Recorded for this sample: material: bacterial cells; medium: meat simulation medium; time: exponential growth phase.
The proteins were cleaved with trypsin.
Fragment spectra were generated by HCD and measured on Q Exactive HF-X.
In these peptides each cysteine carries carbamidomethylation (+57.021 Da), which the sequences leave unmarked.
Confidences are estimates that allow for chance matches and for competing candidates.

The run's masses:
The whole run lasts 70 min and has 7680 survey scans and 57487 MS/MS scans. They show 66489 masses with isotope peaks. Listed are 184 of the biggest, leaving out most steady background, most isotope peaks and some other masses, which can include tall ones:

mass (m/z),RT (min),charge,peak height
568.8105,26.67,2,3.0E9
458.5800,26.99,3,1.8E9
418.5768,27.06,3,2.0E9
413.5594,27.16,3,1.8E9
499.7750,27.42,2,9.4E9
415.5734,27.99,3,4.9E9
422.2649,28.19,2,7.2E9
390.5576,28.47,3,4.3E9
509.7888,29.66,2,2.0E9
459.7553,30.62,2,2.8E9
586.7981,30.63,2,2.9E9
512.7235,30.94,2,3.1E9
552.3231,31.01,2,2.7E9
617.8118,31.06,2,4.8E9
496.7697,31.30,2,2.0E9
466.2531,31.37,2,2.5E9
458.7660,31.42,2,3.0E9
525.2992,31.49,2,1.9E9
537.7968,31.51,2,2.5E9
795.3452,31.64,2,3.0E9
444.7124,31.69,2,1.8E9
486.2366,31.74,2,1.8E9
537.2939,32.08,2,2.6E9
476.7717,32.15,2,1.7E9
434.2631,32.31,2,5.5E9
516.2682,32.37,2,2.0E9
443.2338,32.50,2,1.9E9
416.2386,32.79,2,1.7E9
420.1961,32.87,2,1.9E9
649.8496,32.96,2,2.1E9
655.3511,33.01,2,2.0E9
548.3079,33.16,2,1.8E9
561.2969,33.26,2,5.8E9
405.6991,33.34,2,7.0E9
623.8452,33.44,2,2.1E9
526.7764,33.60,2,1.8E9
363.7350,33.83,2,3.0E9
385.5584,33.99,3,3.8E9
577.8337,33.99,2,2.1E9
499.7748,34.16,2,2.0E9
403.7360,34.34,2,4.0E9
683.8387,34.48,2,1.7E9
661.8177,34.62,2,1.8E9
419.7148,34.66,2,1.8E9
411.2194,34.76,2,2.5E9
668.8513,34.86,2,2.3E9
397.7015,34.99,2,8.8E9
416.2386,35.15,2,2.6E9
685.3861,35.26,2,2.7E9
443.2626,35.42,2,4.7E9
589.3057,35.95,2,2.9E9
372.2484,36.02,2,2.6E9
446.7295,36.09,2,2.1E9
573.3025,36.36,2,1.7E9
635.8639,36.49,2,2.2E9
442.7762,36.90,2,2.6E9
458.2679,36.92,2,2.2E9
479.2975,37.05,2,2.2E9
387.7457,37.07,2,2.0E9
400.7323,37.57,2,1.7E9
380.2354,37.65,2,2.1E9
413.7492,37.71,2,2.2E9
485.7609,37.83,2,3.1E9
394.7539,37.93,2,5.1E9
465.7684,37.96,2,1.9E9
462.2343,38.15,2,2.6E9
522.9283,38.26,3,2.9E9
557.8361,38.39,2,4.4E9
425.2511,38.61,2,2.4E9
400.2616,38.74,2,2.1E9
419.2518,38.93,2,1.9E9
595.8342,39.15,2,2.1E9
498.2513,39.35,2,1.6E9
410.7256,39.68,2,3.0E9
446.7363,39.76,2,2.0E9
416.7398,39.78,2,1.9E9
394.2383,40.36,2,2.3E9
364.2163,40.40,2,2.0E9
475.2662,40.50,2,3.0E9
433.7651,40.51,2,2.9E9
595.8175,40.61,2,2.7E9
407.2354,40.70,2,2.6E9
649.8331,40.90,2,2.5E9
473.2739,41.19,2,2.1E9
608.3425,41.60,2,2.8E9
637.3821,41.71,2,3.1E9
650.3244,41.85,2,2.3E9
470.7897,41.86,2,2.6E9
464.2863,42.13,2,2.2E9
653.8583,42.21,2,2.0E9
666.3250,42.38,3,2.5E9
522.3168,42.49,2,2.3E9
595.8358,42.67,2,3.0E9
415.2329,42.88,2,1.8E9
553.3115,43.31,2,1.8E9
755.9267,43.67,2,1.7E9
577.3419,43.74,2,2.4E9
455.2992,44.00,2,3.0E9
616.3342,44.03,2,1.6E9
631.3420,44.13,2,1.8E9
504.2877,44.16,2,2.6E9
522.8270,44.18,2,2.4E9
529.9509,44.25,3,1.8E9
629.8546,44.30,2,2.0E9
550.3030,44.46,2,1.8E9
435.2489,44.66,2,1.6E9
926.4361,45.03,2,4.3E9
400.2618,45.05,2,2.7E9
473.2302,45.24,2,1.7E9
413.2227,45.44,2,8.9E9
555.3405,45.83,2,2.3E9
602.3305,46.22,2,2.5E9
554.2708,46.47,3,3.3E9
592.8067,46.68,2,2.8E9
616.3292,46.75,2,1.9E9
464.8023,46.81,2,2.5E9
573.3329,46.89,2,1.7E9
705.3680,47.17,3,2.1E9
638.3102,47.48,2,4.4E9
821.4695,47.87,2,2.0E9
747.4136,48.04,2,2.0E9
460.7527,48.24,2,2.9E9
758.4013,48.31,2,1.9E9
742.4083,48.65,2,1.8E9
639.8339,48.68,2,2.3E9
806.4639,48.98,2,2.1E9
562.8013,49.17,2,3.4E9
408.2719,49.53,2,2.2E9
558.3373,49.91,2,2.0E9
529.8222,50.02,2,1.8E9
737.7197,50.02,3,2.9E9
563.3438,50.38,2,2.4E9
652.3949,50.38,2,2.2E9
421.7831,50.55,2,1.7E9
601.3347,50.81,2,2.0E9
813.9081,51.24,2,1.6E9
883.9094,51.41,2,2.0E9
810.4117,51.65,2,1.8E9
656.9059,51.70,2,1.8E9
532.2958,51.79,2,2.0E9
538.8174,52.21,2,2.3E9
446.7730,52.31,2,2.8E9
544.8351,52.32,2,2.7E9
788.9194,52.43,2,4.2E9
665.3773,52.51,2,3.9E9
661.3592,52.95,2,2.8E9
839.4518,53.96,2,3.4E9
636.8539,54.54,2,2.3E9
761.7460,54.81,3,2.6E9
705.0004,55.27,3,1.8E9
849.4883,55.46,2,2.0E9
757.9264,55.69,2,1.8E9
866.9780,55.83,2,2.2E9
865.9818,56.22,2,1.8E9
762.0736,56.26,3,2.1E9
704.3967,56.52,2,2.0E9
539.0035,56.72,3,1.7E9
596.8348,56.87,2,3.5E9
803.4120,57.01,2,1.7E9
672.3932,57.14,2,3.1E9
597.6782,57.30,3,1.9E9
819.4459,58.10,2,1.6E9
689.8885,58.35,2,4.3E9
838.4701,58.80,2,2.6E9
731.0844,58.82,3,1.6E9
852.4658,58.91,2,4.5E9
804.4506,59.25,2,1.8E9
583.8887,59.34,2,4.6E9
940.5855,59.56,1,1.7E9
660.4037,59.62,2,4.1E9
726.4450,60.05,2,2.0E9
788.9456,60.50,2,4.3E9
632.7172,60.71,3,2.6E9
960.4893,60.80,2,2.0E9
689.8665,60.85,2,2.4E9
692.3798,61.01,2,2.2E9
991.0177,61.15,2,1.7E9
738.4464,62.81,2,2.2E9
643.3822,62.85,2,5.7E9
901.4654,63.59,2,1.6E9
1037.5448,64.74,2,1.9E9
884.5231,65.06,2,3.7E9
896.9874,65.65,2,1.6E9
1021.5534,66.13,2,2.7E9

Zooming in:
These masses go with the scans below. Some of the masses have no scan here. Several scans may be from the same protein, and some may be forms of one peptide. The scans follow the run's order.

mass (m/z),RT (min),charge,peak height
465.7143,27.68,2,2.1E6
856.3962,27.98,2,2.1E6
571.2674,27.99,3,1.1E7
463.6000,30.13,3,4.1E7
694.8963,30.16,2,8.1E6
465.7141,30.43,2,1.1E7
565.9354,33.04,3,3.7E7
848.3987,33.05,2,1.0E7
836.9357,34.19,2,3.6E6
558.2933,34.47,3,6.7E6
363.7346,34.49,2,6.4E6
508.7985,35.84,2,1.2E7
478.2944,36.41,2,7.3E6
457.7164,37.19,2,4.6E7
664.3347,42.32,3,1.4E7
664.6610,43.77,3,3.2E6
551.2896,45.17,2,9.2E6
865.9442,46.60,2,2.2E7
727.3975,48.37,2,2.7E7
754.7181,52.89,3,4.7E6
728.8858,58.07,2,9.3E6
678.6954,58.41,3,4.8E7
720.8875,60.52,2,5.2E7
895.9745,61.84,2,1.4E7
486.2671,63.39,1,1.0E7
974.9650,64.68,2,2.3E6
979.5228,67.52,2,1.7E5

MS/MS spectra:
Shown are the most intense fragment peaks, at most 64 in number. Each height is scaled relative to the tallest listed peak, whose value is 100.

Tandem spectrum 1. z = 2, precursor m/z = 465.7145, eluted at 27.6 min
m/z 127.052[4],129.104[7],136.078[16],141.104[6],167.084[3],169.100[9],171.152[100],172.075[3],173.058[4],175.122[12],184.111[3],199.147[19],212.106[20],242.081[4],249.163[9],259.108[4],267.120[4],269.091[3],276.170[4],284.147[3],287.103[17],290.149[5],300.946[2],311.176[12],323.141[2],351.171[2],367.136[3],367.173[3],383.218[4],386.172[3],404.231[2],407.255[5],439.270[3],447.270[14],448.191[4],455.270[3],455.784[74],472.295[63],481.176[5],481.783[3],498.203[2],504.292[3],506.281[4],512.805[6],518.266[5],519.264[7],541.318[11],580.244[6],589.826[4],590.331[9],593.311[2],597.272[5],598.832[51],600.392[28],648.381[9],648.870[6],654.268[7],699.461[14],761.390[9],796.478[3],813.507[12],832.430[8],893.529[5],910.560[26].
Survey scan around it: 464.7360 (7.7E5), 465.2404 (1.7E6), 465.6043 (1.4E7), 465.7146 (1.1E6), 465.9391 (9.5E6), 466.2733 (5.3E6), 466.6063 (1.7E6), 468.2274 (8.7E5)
Peak annotations:
654.268  y5
249.163  a2
136.078  imm Y
Call: YINMM(ox)DK
Confidence: long shot, 35%
Lower-ranked matches: YINM(ox)MDK (long shot, 25%); another sequence or form (toss-up, 40%)
From: serine-type D-Ala-D-Ala carboxypeptidase (CNY62_05985, A0A1D2M098), if the peptide is right

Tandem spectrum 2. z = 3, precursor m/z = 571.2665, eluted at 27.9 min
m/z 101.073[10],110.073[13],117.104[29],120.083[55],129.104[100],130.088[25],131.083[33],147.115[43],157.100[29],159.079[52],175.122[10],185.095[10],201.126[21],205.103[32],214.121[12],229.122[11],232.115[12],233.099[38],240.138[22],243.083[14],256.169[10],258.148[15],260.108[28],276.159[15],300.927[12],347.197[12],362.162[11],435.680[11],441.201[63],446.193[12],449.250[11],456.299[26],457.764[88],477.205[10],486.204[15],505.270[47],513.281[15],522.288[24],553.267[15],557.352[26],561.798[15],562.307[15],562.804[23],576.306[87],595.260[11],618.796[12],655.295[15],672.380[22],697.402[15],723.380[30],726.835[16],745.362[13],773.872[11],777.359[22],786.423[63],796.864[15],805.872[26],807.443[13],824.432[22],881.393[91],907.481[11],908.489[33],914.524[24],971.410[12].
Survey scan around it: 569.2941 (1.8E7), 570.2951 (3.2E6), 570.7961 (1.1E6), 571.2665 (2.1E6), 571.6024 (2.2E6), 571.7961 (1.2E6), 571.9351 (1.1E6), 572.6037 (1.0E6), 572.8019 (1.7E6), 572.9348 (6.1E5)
Peak annotations:
147.115  y1
276.159  y2
347.197  y3
505.270  y5
576.306  y6
723.380  y7
824.432  y8
618.796  y12^2+
726.835  y14^2+
777.359  y15^2+
805.872  y16^2+
159.079  b2
129.104  y1-H2O
130.088  y1-NH3
258.148  y2-H2O
745.362  y15-CH4SO^2+
773.872  y16-CH4SO^2+
796.864  y16-H2O^2+
362.162  b8-H2O^2+
435.680  b9-H2O^2+
971.410  b10-H2O
486.204  b10-H2O^2+
595.260  b12-H2O^2+
131.083  a2
110.073  imm H
120.083  imm F
Call: TGTTDHAGM(ox)TFAGTAEK
Confidence: near certain, 99%
From: serine-type D-Ala-D-Ala carboxypeptidase (CNY62_05985, A0A1D2M098)

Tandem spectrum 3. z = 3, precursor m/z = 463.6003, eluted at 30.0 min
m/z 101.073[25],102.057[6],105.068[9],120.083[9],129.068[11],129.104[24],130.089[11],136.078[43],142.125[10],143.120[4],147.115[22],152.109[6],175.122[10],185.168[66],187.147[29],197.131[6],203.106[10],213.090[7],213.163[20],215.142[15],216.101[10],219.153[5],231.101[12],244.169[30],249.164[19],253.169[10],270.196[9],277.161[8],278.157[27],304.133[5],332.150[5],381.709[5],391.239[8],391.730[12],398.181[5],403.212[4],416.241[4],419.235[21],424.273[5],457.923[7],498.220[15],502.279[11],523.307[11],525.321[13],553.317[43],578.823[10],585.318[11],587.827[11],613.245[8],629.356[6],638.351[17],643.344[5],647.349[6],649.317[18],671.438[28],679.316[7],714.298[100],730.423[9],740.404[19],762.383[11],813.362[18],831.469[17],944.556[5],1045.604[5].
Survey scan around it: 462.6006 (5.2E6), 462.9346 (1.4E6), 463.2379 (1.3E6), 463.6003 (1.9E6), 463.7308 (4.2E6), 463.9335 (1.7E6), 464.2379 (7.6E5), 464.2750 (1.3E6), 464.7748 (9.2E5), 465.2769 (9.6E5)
Peak annotations:
147.115  y1
244.169  y2
730.423  y6
831.469  y7
416.241  y7^2+
944.556  y8
1045.604  y9
523.307  y9^2+
587.827  y10^2+
638.351  y11^2+
215.142  b2
129.104  y1-H2O
130.089  y1-NH3
578.823  y10-H2O^2+
197.131  b2-H2O
187.147  a2
457.923  parent-NH3^3+
332.150  internal-TET
101.073  imm Q
102.057  imm E
Call: LTETLTTQKEPK
Confidence: near certain, 99%
From: serine-type D-Ala-D-Ala carboxypeptidase (CNY62_05985, A0A1D2M098)

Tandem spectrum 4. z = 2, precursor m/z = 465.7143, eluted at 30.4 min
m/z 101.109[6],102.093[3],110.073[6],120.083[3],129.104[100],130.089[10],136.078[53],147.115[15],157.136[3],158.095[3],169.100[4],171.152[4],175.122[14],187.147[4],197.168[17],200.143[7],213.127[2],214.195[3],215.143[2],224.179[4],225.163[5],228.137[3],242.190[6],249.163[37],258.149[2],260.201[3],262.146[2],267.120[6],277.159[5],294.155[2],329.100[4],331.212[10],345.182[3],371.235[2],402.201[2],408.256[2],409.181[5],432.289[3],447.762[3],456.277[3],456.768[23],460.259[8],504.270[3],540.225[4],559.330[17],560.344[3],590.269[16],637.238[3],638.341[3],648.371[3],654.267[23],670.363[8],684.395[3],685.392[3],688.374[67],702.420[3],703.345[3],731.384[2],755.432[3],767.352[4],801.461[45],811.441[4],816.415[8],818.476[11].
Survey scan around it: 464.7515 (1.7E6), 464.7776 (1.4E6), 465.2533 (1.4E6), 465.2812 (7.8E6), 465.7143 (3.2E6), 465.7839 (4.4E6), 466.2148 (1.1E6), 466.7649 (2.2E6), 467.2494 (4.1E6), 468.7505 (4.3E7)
Peak annotations:
147.115  y1
262.146  y2
409.181  y3
540.225  y4
654.267  y5
767.352  y6
277.159  b2
129.104  y1-H2O
130.089  y1-NH3
345.182  y3-CH4SO
590.269  y5-CH4SO
637.238  y5-NH3
249.163  a2
101.109  imm K
136.078  imm Y
Call: YINMM(ox)DK
Confidence: very likely, 95%
From: serine-type D-Ala-D-Ala carboxypeptidase (CNY62_05985, A0A1D2M098)

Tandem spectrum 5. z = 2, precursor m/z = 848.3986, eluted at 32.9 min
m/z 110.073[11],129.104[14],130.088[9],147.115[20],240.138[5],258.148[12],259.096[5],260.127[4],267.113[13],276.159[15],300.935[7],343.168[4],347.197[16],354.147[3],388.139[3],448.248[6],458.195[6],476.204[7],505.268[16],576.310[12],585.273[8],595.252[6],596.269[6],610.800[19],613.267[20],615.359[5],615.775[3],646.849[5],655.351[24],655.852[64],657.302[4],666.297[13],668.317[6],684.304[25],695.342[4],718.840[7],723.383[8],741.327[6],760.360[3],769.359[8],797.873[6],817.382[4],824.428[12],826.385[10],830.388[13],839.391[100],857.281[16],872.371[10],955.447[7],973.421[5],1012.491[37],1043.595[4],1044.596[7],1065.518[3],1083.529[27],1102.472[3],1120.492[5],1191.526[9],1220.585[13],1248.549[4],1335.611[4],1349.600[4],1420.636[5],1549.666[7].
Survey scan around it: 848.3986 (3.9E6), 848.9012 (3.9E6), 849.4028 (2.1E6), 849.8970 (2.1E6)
Against scan 2, this peptide measures about 16.00 Da lighter. Recurring here: that scan's y1, y2, y3, y5, y6, y7 and y8. Shifted by that mass, divided by the ion's charge: that scan's y12^2+ to 610.800, y14^2+ to 718.840, y15^2+ to 769.359, y16^2+ to 797.873.
Peak annotations:
147.115  y1
276.159  y2
347.197  y3
448.248  y4
505.268  y5
576.310  y6
723.383  y7
824.428  y8
1012.491  y10
1083.529  y11
1220.585  y12
610.800  y12^2+
1335.611  y13
668.317  y13^2+
718.840  y14^2+
769.359  y15^2+
797.873  y16^2+
260.127  b3
476.204  b5
613.267  b6
684.304  b7
741.327  b8
872.371  b9
973.421  b10
1120.492  b11
1191.526  b12
596.269  b12^2+
1248.549  b13
1349.600  b14
1420.636  b15
1549.666  b16
129.104  y1-H2O
130.088  y1-NH3
258.148  y2-H2O
1065.518  y11-H2O
760.360  y15-H2O^2+
343.168  b4-H2O
458.195  b5-H2O
595.252  b6-H2O
666.297  b7-H2O
1102.472  b11-H2O
615.775  b13-H2O^2+
585.273  a6
839.391  parent-H2O^2+
354.147  internal-TDH
110.073  imm H
Call: TGTTDHAGMTFAGTAEK
Confidence: near certain, 99%
From: serine-type D-Ala-D-Ala carboxypeptidase (CNY62_05985, A0A1D2M098)

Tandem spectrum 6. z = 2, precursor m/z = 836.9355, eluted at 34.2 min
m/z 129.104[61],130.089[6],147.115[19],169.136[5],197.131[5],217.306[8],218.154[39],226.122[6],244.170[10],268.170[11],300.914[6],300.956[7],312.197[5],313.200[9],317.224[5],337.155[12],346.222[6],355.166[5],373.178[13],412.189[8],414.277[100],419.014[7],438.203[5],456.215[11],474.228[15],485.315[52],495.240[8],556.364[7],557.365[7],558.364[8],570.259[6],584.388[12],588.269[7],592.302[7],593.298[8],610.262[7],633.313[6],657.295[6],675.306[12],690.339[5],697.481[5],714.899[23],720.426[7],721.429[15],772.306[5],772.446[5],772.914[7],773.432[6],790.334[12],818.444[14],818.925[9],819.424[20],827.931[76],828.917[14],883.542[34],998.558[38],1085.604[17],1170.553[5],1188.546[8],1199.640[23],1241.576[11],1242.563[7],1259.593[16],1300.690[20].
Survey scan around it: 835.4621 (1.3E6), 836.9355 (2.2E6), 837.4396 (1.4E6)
Peak annotations:
147.115  y1
218.154  y2
317.224  y3
414.277  y4
485.315  y5
584.388  y6
697.481  y7
883.542  y9
998.558  y10
1085.604  y11
1199.640  y12
1300.690  y13
714.899  y14^2+
373.178  b3
474.228  b4
588.269  b5
675.306  b6
790.334  b7
1188.546  b11
1259.593  b12
129.104  y1-H2O
130.089  y1-NH3
355.166  b3-H2O
456.215  b4-H2O
570.259  b5-H2O
657.295  b6-H2O
1170.553  b11-H2O
1241.576  b12-H2O
1242.563  b12-NH3
827.931  parent-H2O^2+
169.136  internal-PV-CO
197.131  internal-PV
268.170  internal-VAP
Call: EDKTNSN(deam)GEIVAPVAK
Confidence: toss-up, 50%
Lower-ranked matches: EDKTNSN(deam)GELVAPVAK (toss-up, 50%)
From: serine-type D-Ala-D-Ala carboxypeptidase (CNY62_05985, A0A1D2M098)

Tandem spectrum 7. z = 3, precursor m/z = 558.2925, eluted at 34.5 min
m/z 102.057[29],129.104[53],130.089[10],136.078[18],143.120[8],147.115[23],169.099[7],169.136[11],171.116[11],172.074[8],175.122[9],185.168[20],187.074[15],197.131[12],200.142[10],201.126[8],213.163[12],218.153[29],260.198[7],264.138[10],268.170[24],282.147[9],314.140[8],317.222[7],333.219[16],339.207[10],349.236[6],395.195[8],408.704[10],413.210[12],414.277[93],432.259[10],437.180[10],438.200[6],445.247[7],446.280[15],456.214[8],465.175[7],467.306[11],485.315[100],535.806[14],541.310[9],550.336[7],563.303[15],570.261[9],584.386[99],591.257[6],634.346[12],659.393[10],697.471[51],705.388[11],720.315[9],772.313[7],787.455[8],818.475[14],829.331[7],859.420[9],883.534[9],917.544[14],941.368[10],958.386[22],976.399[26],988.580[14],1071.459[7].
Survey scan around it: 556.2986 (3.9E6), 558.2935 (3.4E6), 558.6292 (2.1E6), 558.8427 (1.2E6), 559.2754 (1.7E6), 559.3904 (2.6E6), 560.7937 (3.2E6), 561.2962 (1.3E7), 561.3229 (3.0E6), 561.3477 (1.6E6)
Peak annotations:
147.115  y1
218.153  y2
317.222  y3
414.277  y4
485.315  y5
584.386  y6
697.471  y7
349.236  y7^2+
883.534  y9
976.399  b9
129.104  y1-H2O
130.089  y1-NH3
200.142  y2-H2O
201.126  y2-NH3
456.214  b4-H2O
570.261  b5-H2O
958.386  b9-H2O
102.057  a1
143.120  internal-VA-CO
169.099  internal-AP
169.136  internal-PV-CO
171.116  internal-VA
185.168  internal-IV-CO
187.074  internal-GE
197.131  internal-PV
213.163  internal-IV
268.170  internal-VAP
339.207  internal-APVA
Call: EDKTNSN(deam)GEIVAPVAK
Confidence: very likely, 95%
From: serine-type D-Ala-D-Ala carboxypeptidase (CNY62_05985, A0A1D2M098)

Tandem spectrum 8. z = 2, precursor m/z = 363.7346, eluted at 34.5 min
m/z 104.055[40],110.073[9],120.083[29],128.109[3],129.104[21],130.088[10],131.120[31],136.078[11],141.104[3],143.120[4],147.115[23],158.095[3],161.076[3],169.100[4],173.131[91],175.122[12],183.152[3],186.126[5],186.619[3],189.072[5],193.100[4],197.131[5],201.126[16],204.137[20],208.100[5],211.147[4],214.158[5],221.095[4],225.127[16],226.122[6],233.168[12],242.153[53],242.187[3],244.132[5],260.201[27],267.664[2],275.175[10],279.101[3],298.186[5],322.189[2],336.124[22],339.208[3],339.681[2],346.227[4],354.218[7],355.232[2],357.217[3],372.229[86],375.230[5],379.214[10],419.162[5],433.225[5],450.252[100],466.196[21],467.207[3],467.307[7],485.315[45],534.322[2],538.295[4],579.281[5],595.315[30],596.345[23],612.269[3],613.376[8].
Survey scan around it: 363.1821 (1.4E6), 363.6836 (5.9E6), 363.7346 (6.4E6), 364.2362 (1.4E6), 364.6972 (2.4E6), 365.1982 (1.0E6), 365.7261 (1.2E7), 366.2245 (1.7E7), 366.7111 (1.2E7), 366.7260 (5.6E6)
Peak annotations:
147.115  y1
204.137  y2
275.175  y3
372.229  y4
186.619  y4^2+
485.315  y5
613.376  y6
242.153  b2
129.104  y1-H2O
130.088  y1-NH3
186.126  y2-H2O
354.218  y4-H2O
596.345  y6-NH3
225.127  b2-NH3
214.158  a2
226.122  internal-PAG
339.208  internal-QLP
Call: LQLPAGK
Confidence: toss-up, 60%
Lower-ranked matches: LQIPAGK (long shot, 35%)
From: Uncharacterized protein (CNY62_07170, A0A1D2LSZ7)

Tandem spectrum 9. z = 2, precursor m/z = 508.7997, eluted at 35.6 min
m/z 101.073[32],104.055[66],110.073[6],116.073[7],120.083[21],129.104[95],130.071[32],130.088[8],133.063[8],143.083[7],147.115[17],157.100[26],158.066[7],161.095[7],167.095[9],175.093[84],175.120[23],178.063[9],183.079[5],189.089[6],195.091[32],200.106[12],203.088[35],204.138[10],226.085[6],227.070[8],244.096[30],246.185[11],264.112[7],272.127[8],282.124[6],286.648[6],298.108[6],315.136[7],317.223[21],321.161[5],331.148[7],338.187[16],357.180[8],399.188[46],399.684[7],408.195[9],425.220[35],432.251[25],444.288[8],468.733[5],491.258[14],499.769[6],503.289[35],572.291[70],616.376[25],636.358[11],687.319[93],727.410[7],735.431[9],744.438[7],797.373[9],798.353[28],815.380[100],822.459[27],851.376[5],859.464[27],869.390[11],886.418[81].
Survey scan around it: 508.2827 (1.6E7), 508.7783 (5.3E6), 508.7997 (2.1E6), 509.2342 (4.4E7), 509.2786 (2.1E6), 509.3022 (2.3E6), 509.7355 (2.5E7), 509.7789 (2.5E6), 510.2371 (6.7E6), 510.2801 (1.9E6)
Peak annotations:
147.115  y1
204.138  y2
317.223  y3
189.089  b2
130.088  y1-NH3
161.095  a2
Call: STNGNIIIGK
Confidence: very likely, 90%
From: Uncharacterized protein (CNY62_07170, A0A1D2LSZ7)

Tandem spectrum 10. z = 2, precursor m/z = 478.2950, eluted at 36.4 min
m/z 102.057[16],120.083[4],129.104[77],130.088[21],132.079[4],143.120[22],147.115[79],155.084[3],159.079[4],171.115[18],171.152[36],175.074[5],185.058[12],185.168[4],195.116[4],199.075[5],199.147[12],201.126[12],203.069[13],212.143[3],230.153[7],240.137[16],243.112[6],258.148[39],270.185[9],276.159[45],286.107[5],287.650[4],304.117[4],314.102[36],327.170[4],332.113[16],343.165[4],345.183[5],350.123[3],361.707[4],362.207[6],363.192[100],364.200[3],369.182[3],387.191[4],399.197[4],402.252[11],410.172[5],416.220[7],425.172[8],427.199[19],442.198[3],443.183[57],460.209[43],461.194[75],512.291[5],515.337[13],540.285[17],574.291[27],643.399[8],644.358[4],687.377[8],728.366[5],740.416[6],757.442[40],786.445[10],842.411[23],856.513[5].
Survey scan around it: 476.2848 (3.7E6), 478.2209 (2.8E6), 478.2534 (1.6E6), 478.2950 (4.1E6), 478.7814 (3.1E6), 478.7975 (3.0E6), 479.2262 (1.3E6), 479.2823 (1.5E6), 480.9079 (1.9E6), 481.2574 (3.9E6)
Peak annotations:
402.252  y3
515.337  y4
643.399  y5
757.442  y6
856.513  y7
199.147  b2
740.416  y6-NH3
171.152  a2
Call: VVNQINRI
Confidence: likely, 80%
Lower-ranked matches: VVNQLNRI (long shot, 10%)
From: Copper-sensing transcriptional repressor CsoR (csoR, A0A1D2K309)

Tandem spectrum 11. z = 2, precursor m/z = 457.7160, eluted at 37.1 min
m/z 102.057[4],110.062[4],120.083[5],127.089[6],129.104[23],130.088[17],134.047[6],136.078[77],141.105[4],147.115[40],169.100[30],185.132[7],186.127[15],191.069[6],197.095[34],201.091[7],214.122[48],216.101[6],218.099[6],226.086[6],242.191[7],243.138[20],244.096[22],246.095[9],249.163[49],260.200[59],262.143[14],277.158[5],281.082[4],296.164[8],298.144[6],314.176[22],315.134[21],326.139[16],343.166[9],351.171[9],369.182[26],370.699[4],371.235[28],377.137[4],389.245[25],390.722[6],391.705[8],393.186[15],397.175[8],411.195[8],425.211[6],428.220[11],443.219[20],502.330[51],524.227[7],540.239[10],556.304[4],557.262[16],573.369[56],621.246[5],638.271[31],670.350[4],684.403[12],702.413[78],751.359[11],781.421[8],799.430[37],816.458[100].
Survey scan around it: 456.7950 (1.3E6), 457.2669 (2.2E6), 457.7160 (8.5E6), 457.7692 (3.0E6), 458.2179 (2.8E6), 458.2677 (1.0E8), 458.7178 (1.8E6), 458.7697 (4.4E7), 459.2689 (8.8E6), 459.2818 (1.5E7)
Compared with scan 4, this peptide measures about 16.00 Da lighter. The peaks in common include scan 4's b2, y1 and y2. Moved by the same mass: that scan's y3 to 393.186, y4 to 524.227, y5 to 638.271, y6 to 751.359.
Peak annotations:
147.115  y1
262.143  y2
393.186  y3
524.227  y4
638.271  y5
751.359  y6
277.158  b2
129.104  y1-H2O
130.088  y1-NH3
621.246  y5-NH3
249.163  a2
377.137  internal-NMM
136.078  imm Y
Call: YINMMDK
Confidence: near certain, 99%
From: serine-type D-Ala-D-Ala carboxypeptidase (CNY62_05985, A0A1D2M098)
Probable co-eluting peptide: VNEALEIK (2+, m/z 458.27): b2 214.122, y2 260.200, b3 343.166, y3 389.245, y4 502.330, y5 573.369, y6 702.413, y7 816.458

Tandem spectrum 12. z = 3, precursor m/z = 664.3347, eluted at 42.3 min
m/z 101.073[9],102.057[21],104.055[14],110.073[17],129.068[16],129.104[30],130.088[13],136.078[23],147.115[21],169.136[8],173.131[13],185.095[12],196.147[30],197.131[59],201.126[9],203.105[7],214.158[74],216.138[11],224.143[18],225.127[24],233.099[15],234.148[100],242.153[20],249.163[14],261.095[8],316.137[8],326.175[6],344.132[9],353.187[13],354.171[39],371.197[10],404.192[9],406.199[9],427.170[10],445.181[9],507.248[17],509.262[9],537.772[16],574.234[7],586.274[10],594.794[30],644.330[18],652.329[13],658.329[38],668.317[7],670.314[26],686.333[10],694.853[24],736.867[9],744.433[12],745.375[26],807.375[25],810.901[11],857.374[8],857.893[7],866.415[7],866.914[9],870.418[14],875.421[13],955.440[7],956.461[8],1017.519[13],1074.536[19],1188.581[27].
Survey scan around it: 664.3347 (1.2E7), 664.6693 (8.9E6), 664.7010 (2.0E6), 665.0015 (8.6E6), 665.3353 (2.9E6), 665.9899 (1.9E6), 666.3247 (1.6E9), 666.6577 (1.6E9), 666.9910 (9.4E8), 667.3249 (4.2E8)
Peak annotations:
147.115  y1
234.148  y2
406.199  y4
507.248  y5
670.314  y6
807.375  y7
404.192  y7^2+
1017.519  y9
509.262  y9^2+
1074.536  y10
537.772  y10^2+
1188.581  y11
594.794  y11^2+
644.330  y12^2+
694.853  y13^2+
745.375  y14^2+
810.901  y15^2+
875.421  y16^2+
242.153  b2
371.197  b3
129.104  y1-H2O
130.088  y1-NH3
216.138  y2-H2O
736.867  y14-NH3^2+
866.415  y16-H2O^2+
866.914  y16-NH3^2+
224.143  b2-H2O
225.127  b2-NH3
353.187  b3-H2O
354.171  b3-NH3
686.333  b6-H2O
956.461  b9-H2O
652.329  b12-H2O^2+
870.418  b16-H2O^2+
101.073  a1
214.158  a2
658.329  parent-H2O^3+
173.131  internal-TV-CO
185.095  internal-TT-H2O
201.126  internal-TV
203.105  internal-TT
233.099  internal-MT
261.095  internal-EM
102.057  imm E
104.055  imm M
110.073  imm H
136.078  imm Y
Call: QIEMTTVNGPIHYTGDSK
Confidence: near certain, 99%
From: Uncharacterized protein (CNY62_07170, A0A1D2LSZ7)

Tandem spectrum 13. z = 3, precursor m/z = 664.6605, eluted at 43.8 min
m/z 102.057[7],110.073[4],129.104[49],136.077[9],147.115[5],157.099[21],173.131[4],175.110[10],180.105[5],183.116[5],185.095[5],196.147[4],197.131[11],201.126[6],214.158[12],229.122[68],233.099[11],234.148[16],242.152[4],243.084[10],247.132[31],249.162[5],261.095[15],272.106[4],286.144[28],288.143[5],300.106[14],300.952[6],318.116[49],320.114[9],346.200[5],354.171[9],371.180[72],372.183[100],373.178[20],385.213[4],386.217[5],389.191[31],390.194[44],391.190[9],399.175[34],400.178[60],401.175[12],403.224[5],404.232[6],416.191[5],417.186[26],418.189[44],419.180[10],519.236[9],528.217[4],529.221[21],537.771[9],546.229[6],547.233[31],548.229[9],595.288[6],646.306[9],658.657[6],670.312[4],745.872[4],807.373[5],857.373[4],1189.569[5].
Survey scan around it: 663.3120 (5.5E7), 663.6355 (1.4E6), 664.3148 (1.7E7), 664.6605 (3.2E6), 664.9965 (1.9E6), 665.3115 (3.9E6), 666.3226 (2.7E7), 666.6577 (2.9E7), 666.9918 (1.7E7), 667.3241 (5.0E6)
Against scan 12, the neutral mass is about 0.98 Da heavier. The peaks in common include scan 12's b2, y1, y2, y6, y7 and y10^2+. Moved by the same mass, divided by the ion's charge: that scan's y11 to 1189.569, y11^2+ to 595.288, y14^2+ to 745.872.
Peak annotations:
147.115  y1
234.148  y2
670.312  y6
807.373  y7
537.771  y10^2+
1189.569  y11
595.288  y11^2+
745.872  y14^2+
242.152  b2
129.104  y1-H2O
354.171  b3-NH3
214.158  a2
658.657  parent-H2O^3+
102.057  imm E
110.073  imm H
136.077  imm Y
Call: QIEMTTVN(deam)GPIHYTGDSK
Confidence: very likely, 90%
From: Uncharacterized protein (CNY62_07170, A0A1D2LSZ7)

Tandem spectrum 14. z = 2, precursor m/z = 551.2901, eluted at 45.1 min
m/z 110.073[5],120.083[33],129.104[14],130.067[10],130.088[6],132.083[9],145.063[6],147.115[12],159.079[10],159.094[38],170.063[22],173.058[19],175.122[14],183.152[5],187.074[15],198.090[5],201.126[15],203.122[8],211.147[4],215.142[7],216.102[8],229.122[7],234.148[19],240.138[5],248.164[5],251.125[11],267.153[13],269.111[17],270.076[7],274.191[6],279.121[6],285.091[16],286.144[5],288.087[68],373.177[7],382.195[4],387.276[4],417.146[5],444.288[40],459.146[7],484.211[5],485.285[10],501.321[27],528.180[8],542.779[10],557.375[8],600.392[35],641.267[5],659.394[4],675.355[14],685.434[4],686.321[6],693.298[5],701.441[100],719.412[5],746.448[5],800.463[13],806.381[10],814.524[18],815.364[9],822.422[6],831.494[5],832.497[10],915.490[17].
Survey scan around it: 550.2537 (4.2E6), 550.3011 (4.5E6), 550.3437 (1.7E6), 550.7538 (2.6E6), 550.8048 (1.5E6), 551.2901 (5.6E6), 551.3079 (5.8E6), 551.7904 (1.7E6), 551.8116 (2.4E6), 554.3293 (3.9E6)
Peak annotations:
147.115  y1
234.148  y2
444.288  y4
557.375  y5
685.434  y6
800.463  y7
915.490  y8
417.146  b3
129.104  y1-H2O
130.088  y1-NH3
528.180  b4-NH3
641.267  b5-NH3
542.779  parent-NH3^2+
159.094  imm W
Call: WDDQLPISK
Confidence: near certain, 99%
From: serine-type D-Ala-D-Ala carboxypeptidase (CNY62_05985, A0A1D2M098)
Probable co-eluting peptide: DGDITVNIVR (2+, m/z 551.31): b2 173.058, y1 175.122, y2 274.191, b3 288.087, y3 387.276, y4 501.321, y5 600.392, y6 701.441, y7 814.524

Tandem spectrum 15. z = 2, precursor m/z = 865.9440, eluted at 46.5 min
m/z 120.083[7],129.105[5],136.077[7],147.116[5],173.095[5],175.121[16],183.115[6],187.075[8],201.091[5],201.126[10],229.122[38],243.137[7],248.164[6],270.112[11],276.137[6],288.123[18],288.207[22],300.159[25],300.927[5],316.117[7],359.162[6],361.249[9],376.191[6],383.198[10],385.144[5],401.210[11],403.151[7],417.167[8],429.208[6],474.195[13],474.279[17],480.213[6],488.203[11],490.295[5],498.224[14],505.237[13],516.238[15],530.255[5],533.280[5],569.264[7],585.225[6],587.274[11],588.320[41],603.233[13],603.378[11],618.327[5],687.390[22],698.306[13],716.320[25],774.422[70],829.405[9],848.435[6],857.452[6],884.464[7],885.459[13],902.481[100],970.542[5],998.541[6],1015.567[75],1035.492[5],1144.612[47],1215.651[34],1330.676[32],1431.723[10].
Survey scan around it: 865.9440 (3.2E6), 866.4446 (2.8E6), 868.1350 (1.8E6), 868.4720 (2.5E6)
Peak annotations:
175.121  y1
288.207  y2
588.320  y5
687.390  y6
774.422  y7
902.481  y8
1015.567  y9
1144.612  y10
1215.651  y11
1330.676  y12
1431.723  y13
229.122  b2
300.159  b3
401.210  b4
516.238  b5
587.274  b6
716.320  b7
829.405  b8
884.464  y8-H2O
885.459  y8-NH3
998.541  y9-NH3
383.198  b4-H2O
498.224  b5-H2O
569.264  b6-H2O
698.306  b7-H2O
201.126  a2
173.095  internal-AT
187.075  internal-DA
201.091  internal-AE
243.137  internal-EI
270.112  internal-DAT-H2O
288.123  internal-DAT
316.117  internal-DAE
359.162  internal-ATDA
403.151  internal-DATD
417.167  internal-TDAE
Call: LDATDAEIQSVNGELR
Confidence: near certain, 99%
From: Uncharacterized protein (CNY62_07170, A0A1D2LSZ7)

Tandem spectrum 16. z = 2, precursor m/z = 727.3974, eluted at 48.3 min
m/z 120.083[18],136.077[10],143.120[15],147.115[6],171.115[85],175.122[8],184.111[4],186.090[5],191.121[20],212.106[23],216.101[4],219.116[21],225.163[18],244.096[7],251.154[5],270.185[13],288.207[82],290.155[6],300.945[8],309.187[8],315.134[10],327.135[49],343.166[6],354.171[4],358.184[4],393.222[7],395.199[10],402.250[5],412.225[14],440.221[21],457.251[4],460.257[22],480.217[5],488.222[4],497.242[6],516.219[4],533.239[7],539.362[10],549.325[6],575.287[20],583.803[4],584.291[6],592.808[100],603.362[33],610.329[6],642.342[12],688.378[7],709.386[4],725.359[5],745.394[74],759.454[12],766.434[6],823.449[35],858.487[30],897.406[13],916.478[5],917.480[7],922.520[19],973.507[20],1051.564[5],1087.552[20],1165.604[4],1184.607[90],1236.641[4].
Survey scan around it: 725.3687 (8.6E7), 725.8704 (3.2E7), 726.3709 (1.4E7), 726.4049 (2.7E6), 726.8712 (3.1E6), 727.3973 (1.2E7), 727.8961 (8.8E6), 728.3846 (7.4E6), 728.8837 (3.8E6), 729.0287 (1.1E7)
Peak annotations:
175.122  y1
288.207  y2
460.257  y4
575.287  y5
688.378  y6
745.394  y7
858.487  y8
973.507  y9
1087.552  y10
1184.607  y11
592.808  y11^2+
642.342  y12^2+
171.115  b2
270.185  b3
1051.564  b11
583.803  y11-H2O^2+
584.291  y11-NH3^2+
143.120  a2
184.111  internal-PN-CO
212.106  internal-PN
327.135  internal-PND
343.166  internal-NDI
440.221  internal-PNDI
497.242  internal-PNDIG
610.329  internal-PNDIGI
Call: VAVPNDIGIDGDIR
Confidence: near certain, 99%
From: Uncharacterized protein (CNY62_07170, A0A1D2LSZ7)
Probable co-eluting peptide: AFANEVGYPIM(ox)VK (2+, m/z 727.88): y1 147.115, b2 219.116, b3 290.155, y3 393.222, b5 533.239, y5 603.362, y7 823.449, y8 922.520, y10 1165.604, y11 1236.641

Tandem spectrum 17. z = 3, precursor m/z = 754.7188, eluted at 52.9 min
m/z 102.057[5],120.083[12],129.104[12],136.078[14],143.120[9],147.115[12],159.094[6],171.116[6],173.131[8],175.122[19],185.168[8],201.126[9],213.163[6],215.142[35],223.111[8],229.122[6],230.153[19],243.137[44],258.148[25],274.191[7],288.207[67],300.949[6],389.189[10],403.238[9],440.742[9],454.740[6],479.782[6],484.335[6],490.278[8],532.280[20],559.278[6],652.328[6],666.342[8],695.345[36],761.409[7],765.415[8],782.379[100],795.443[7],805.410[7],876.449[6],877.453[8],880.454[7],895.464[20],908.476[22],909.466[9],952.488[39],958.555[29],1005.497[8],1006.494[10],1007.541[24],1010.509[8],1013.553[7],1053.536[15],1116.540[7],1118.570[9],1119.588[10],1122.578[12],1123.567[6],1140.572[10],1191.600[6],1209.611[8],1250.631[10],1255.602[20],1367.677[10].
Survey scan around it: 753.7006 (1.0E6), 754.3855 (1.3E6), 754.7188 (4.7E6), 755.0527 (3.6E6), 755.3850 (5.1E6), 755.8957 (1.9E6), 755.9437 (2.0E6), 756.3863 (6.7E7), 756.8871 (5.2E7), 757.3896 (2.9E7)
Peak annotations:
175.122  y1
288.207  y2
403.238  y3
532.280  y4
695.345  y5
782.379  y6
895.464  y7
952.488  y8
1053.536  y9
1140.572  y10
1255.602  y11
1010.509  y18^2+
243.137  b2
761.409  b7
908.476  b8
454.740  b8^2+
1007.541  b9
1122.578  b10
1209.611  b11
1367.677  b13
877.453  y7-H2O
1191.600  b11-H2O
215.142  a2
143.120  internal-LG-CO
171.116  internal-LG
173.131  internal-LS-CO
201.126  internal-LS
229.122  internal-DI
258.148  internal-GLS
102.057  imm E
120.083  imm F
136.078  imm Y
Call: LELGPHNFVN(deam)STGLSYEDIR
Confidence: near certain, 99%
From: serine-type D-Ala-D-Ala carboxypeptidase (CNY62_05985, A0A1D2M098)

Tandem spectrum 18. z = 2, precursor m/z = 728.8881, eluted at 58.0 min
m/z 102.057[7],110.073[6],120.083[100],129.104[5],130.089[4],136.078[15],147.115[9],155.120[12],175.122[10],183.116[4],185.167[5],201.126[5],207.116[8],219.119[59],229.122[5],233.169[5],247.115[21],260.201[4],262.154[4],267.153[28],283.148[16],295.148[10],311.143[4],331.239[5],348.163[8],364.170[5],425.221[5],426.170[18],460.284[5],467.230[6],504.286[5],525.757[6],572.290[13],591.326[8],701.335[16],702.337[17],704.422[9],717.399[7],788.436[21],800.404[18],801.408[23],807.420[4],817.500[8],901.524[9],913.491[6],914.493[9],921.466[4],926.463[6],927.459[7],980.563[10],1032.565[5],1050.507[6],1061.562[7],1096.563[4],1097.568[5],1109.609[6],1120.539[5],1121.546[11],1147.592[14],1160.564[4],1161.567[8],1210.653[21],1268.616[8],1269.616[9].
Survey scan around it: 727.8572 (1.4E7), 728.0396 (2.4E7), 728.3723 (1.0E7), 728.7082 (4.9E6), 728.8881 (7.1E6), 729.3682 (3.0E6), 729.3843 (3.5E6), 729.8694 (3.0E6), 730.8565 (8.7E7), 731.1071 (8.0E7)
Peak annotations:
147.115  y1
260.201  y2
331.239  y3
460.284  y4
591.326  y5
817.500  y7
980.563  y8
1109.609  y9
1210.653  y10
247.115  b2
348.163  b3
129.104  y1-H2O
130.089  y1-NH3
183.116  b2-CH4SO
219.119  a2
102.057  imm E
136.078  imm Y
Call: M(ox)VTEYLLMEAIK
Confidence: near certain, 99%
From: serine-type D-Ala-D-Ala carboxypeptidase (CNY62_05985, A0A1D2M098)
Probable co-eluting peptide: SELHPEINEAFIVEFYSR (3+, m/z 727.37): y1 175.122, y2 262.154, y3 425.221, b4 467.230, y4 572.290, y5 701.335, y6 800.404, y7 913.491, b10 1120.539

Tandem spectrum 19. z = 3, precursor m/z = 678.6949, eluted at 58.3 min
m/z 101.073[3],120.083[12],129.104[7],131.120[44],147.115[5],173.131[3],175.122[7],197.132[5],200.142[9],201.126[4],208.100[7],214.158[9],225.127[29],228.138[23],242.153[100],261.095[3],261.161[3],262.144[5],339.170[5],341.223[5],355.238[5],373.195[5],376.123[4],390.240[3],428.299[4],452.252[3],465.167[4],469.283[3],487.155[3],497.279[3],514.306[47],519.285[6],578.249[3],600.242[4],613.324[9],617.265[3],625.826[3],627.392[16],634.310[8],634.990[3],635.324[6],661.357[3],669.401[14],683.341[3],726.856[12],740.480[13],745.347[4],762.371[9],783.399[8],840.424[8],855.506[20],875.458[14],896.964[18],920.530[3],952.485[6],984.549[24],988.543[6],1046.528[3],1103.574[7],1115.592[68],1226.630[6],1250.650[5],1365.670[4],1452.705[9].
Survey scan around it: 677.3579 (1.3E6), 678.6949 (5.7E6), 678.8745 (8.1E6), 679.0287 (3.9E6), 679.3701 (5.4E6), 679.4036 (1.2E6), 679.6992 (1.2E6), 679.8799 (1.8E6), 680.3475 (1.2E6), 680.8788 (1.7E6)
Peak annotations:
147.115  y1
262.144  y2
390.240  y3
519.285  y4
634.310  y5
762.371  y6
875.458  y7
988.543  y8
1103.574  y9
1250.650  y10
625.826  y10^2+
1365.670  y11
683.341  y11^2+
1452.705  y12
726.856  y12^2+
783.399  y13^2+
840.424  y14^2+
896.964  y15^2+
242.153  b2
355.238  b3
469.283  b4
669.401  b6
1046.528  b9
129.104  y1-H2O
745.347  y6-NH3
952.485  y16-NH3^2+
225.127  b2-NH3
452.252  b4-NH3
214.158  a2
173.131  internal-LS-CO
200.142  internal-LN-CO
201.126  internal-LS
228.138  internal-LN
341.223  internal-LNL
465.167  internal-SDFD
101.073  imm Q
120.083  imm F
Call: IQLNLSDFDILQDEKDK
Confidence: near certain, 99%
From: Uncharacterized protein (CNY62_07170, A0A1D2LSZ7)
Probable co-eluting peptide: LQMEDLLPLER (2+, m/z 678.87): y1 175.122, b3 373.195, y4 514.306, b5 617.265, y5 627.392, y6 740.480, y7 855.506, y8 984.549, y9 1115.592

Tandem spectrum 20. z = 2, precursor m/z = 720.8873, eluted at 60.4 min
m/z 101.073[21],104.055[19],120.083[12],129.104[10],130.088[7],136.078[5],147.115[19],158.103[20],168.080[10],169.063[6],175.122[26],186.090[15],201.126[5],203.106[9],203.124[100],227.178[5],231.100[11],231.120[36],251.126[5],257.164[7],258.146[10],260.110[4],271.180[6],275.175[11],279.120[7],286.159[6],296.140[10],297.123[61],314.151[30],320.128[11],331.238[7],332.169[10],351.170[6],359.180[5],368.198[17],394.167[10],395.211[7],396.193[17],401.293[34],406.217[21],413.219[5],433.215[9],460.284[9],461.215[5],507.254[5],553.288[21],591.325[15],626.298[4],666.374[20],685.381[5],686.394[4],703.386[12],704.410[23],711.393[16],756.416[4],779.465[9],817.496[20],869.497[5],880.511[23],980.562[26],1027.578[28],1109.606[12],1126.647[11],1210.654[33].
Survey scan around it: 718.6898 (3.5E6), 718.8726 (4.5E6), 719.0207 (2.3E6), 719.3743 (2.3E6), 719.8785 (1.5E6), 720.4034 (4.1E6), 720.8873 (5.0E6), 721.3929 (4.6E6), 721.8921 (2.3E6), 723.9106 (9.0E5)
Against scan 18, this peptide measures about 16.00 Da lighter. The peaks in common include that scan's y1, y3, y4, y5, y7, y8, y9 and y10. Moved by the same mass: scan 18's b2 to 231.120, b3 to 332.169.
Peak annotations:
147.115  y1
331.238  y3
460.284  y4
591.325  y5
704.410  y6
817.496  y7
980.562  y8
1109.606  y9
1210.654  y10
231.120  b2
332.169  b3
461.215  b4
129.104  y1-H2O
130.088  y1-NH3
686.394  y6-H2O
203.124  a2
433.215  a4
394.167  internal-TEY
507.254  internal-TEYL
104.055  imm M
136.078  imm Y
Call: MVTEYLLMEAIK
Confidence: near certain, 99%
From: serine-type D-Ala-D-Ala carboxypeptidase (CNY62_05985, A0A1D2M098)
Probable co-eluting peptide: QGQVFTILFMQK (2+, m/z 720.40): b2 186.090, y2 275.175, b3 314.151, y3 406.217, b4 413.219, y4 553.288, y5 666.374, y7 880.511, y8 1027.578, y9 1126.647

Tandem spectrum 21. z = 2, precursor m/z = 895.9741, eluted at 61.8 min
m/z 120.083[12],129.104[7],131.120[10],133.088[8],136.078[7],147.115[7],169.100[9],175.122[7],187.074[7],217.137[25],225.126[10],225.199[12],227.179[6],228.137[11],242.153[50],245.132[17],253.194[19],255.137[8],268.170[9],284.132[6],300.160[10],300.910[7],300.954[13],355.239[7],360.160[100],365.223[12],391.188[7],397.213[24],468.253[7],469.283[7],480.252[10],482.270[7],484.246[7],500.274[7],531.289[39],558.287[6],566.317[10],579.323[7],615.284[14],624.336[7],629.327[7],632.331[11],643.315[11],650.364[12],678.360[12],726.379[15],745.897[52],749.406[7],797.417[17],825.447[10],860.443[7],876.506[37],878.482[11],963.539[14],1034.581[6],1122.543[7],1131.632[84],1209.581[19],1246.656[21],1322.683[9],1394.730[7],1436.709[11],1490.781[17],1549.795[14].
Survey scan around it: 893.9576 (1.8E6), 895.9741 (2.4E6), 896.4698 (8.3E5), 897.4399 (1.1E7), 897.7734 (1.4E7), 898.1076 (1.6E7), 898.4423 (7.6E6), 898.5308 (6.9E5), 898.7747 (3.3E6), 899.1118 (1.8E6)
Compared with scan 19, this peptide measures about 243.13 Da lighter. The peaks in common include scan 19's b2, b3, b4 and y1. Moved by the same mass: scan 19's y5 to 391.188 (y3 here), y7 to 632.331 (y5 here), y9 to 860.443 (y7 here), y11 to 1122.543 (y9 here), y12 to 1209.581 (y10 here).
Peak annotations:
147.115  y1
391.188  y3
632.331  y5
860.443  y7
1122.543  y9
1209.581  y10
1436.709  y12
1549.795  y13
242.153  b2
355.239  b3
469.283  b4
129.104  y1-H2O
225.126  b2-NH3
120.083  imm F
Call: IQLNLSDFDILQDEK
Confidence: near certain, 99%
From: Uncharacterized protein (CNY62_07170, A0A1D2LSZ7)

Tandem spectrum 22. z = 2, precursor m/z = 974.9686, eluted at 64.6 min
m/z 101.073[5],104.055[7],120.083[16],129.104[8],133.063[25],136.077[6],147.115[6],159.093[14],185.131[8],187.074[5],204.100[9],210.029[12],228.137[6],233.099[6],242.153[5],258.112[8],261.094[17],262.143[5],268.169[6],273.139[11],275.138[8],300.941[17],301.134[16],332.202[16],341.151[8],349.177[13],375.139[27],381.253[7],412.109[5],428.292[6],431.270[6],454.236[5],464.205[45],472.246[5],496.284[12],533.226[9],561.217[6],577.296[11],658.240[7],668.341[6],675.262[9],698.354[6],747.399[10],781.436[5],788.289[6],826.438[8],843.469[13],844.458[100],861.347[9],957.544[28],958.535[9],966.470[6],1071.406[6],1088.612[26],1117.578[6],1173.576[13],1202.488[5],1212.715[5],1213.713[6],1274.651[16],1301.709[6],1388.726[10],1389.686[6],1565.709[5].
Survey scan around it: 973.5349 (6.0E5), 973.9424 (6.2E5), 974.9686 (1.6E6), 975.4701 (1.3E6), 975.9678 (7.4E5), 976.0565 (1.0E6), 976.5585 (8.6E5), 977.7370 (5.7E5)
Peak annotations:
147.115  y1
262.143  y2
349.177  y3
464.205  y4
577.296  y5
747.399  y7
844.458  y8
957.544  y9
1274.651  y11
261.094  b2
375.139  b3
561.217  b4
675.262  b5
861.347  b6
129.104  y1-H2O
826.438  y8-H2O
658.240  b5-NH3
233.099  a2
533.226  a4
268.169  internal-LPG
381.253  internal-LPGL
496.284  internal-PGLIN(deam)
104.055  imm M
159.093  imm W
Call: MENWNWMLPGLIN(deam)SDK
Confidence: near certain, 99%
From: serine-type D-Ala-D-Ala carboxypeptidase (CNY62_05985, A0A1D2M098)

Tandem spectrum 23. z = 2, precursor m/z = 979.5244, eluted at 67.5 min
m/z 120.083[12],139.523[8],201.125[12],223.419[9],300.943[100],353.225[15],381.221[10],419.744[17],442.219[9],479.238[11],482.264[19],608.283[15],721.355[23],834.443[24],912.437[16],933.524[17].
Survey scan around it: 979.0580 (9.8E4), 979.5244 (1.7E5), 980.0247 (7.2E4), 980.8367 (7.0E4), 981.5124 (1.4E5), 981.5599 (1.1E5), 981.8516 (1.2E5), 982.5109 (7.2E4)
Peak annotations:
479.238  y4
608.283  y5
721.355  y6
834.443  y7
933.524  y8
381.221  b4
482.264  b5
912.437  b9
201.125  y2-NH3
Call: (pyro)-QGVITTEEALVLLENM(ox)AK
Confidence: very likely, 90%
From: Uncharacterized protein (CNY62_07170, A0A1D2LSZ7)

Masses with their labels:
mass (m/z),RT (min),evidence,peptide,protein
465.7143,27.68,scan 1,YINMM(ox)DK (only a guess),"serine-type D-Ala-D-Ala carboxypeptidase (A0A1D2M098), if the peptide is right"
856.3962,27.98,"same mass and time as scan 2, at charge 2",TGTTDHAGM(ox)TFAGTAEK,serine-type D-Ala-D-Ala carboxypeptidase (A0A1D2M098)
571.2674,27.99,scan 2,TGTTDHAGM(ox)TFAGTAEK,serine-type D-Ala-D-Ala carboxypeptidase (A0A1D2M098)
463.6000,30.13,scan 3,LTETLTTQKEPK,serine-type D-Ala-D-Ala carboxypeptidase (A0A1D2M098)
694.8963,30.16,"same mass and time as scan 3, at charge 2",LTETLTTQKEPK,serine-type D-Ala-D-Ala carboxypeptidase (A0A1D2M098)
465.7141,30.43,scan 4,YINMM(ox)DK,serine-type D-Ala-D-Ala carboxypeptidase (A0A1D2M098)
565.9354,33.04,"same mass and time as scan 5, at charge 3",TGTTDHAGMTFAGTAEK,serine-type D-Ala-D-Ala carboxypeptidase (A0A1D2M098)
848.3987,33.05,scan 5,TGTTDHAGMTFAGTAEK,serine-type D-Ala-D-Ala carboxypeptidase (A0A1D2M098)
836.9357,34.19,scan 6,EDKTNSN(deam)GEIVAPVAK (I or L uncertain),serine-type D-Ala-D-Ala carboxypeptidase (A0A1D2M098)
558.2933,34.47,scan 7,EDKTNSN(deam)GEIVAPVAK,serine-type D-Ala-D-Ala carboxypeptidase (A0A1D2M098)
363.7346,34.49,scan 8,LQLPAGK (I or L uncertain),Uncharacterized protein (A0A1D2LSZ7)
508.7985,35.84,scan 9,STNGNIIIGK,Uncharacterized protein (A0A1D2LSZ7)
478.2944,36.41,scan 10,VVNQINRI (I or L uncertain),csoR
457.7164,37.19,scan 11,YINMMDK,serine-type D-Ala-D-Ala carboxypeptidase (A0A1D2M098)
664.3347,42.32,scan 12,QIEMTTVNGPIHYTGDSK,Uncharacterized protein (A0A1D2LSZ7)
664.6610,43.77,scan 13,QIEMTTVN(deam)GPIHYTGDSK,Uncharacterized protein (A0A1D2LSZ7)
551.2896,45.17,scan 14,WDDQLPISK,serine-type D-Ala-D-Ala carboxypeptidase (A0A1D2M098)
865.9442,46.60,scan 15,LDATDAEIQSVNGELR,Uncharacterized protein (A0A1D2LSZ7)
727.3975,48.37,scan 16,VAVPNDIGIDGDIR,Uncharacterized protein (A0A1D2LSZ7)
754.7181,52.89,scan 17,LELGPHNFVN(deam)STGLSYEDIR,serine-type D-Ala-D-Ala carboxypeptidase (A0A1D2M098)
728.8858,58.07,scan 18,M(ox)VTEYLLMEAIK,serine-type D-Ala-D-Ala carboxypeptidase (A0A1D2M098)
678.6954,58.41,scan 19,IQLNLSDFDILQDEKDK,Uncharacterized protein (A0A1D2LSZ7)
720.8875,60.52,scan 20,MVTEYLLMEAIK,serine-type D-Ala-D-Ala carboxypeptidase (A0A1D2M098)
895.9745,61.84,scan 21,IQLNLSDFDILQDEK,Uncharacterized protein (A0A1D2LSZ7)
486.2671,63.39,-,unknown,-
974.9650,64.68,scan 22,MENWNWMLPGLIN(deam)SDK,serine-type D-Ala-D-Ala carboxypeptidase (A0A1D2M098)
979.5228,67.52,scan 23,(pyro)-QGVITTEEALVLLENM(ox)AK,Uncharacterized protein (A0A1D2LSZ7)

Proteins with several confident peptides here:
- Scans 2, 3, 4, 5, 6, 7, 11, 14, 17, 18, 20 and 22: 8 peptides of serine-type D-Ala-D-Ala carboxypeptidase (CNY62_05985, A0A1D2M098). These scans cover residues 69-80, 86-94, 149-155, 160-179, 232-247, 256-272, 334-345 and 364-379 of its 448 residues. Scan 1 may belong here too.
- Scans 8, 9, 12, 13, 15, 16, 19, 21 and 23: 8 peptides of Uncharacterized protein (CNY62_07170, A0A1D2LSZ7). These scans cover residues 14-31, 205-211, 238-263, 271-288, 322-335 and 341-357 of its 392 residues.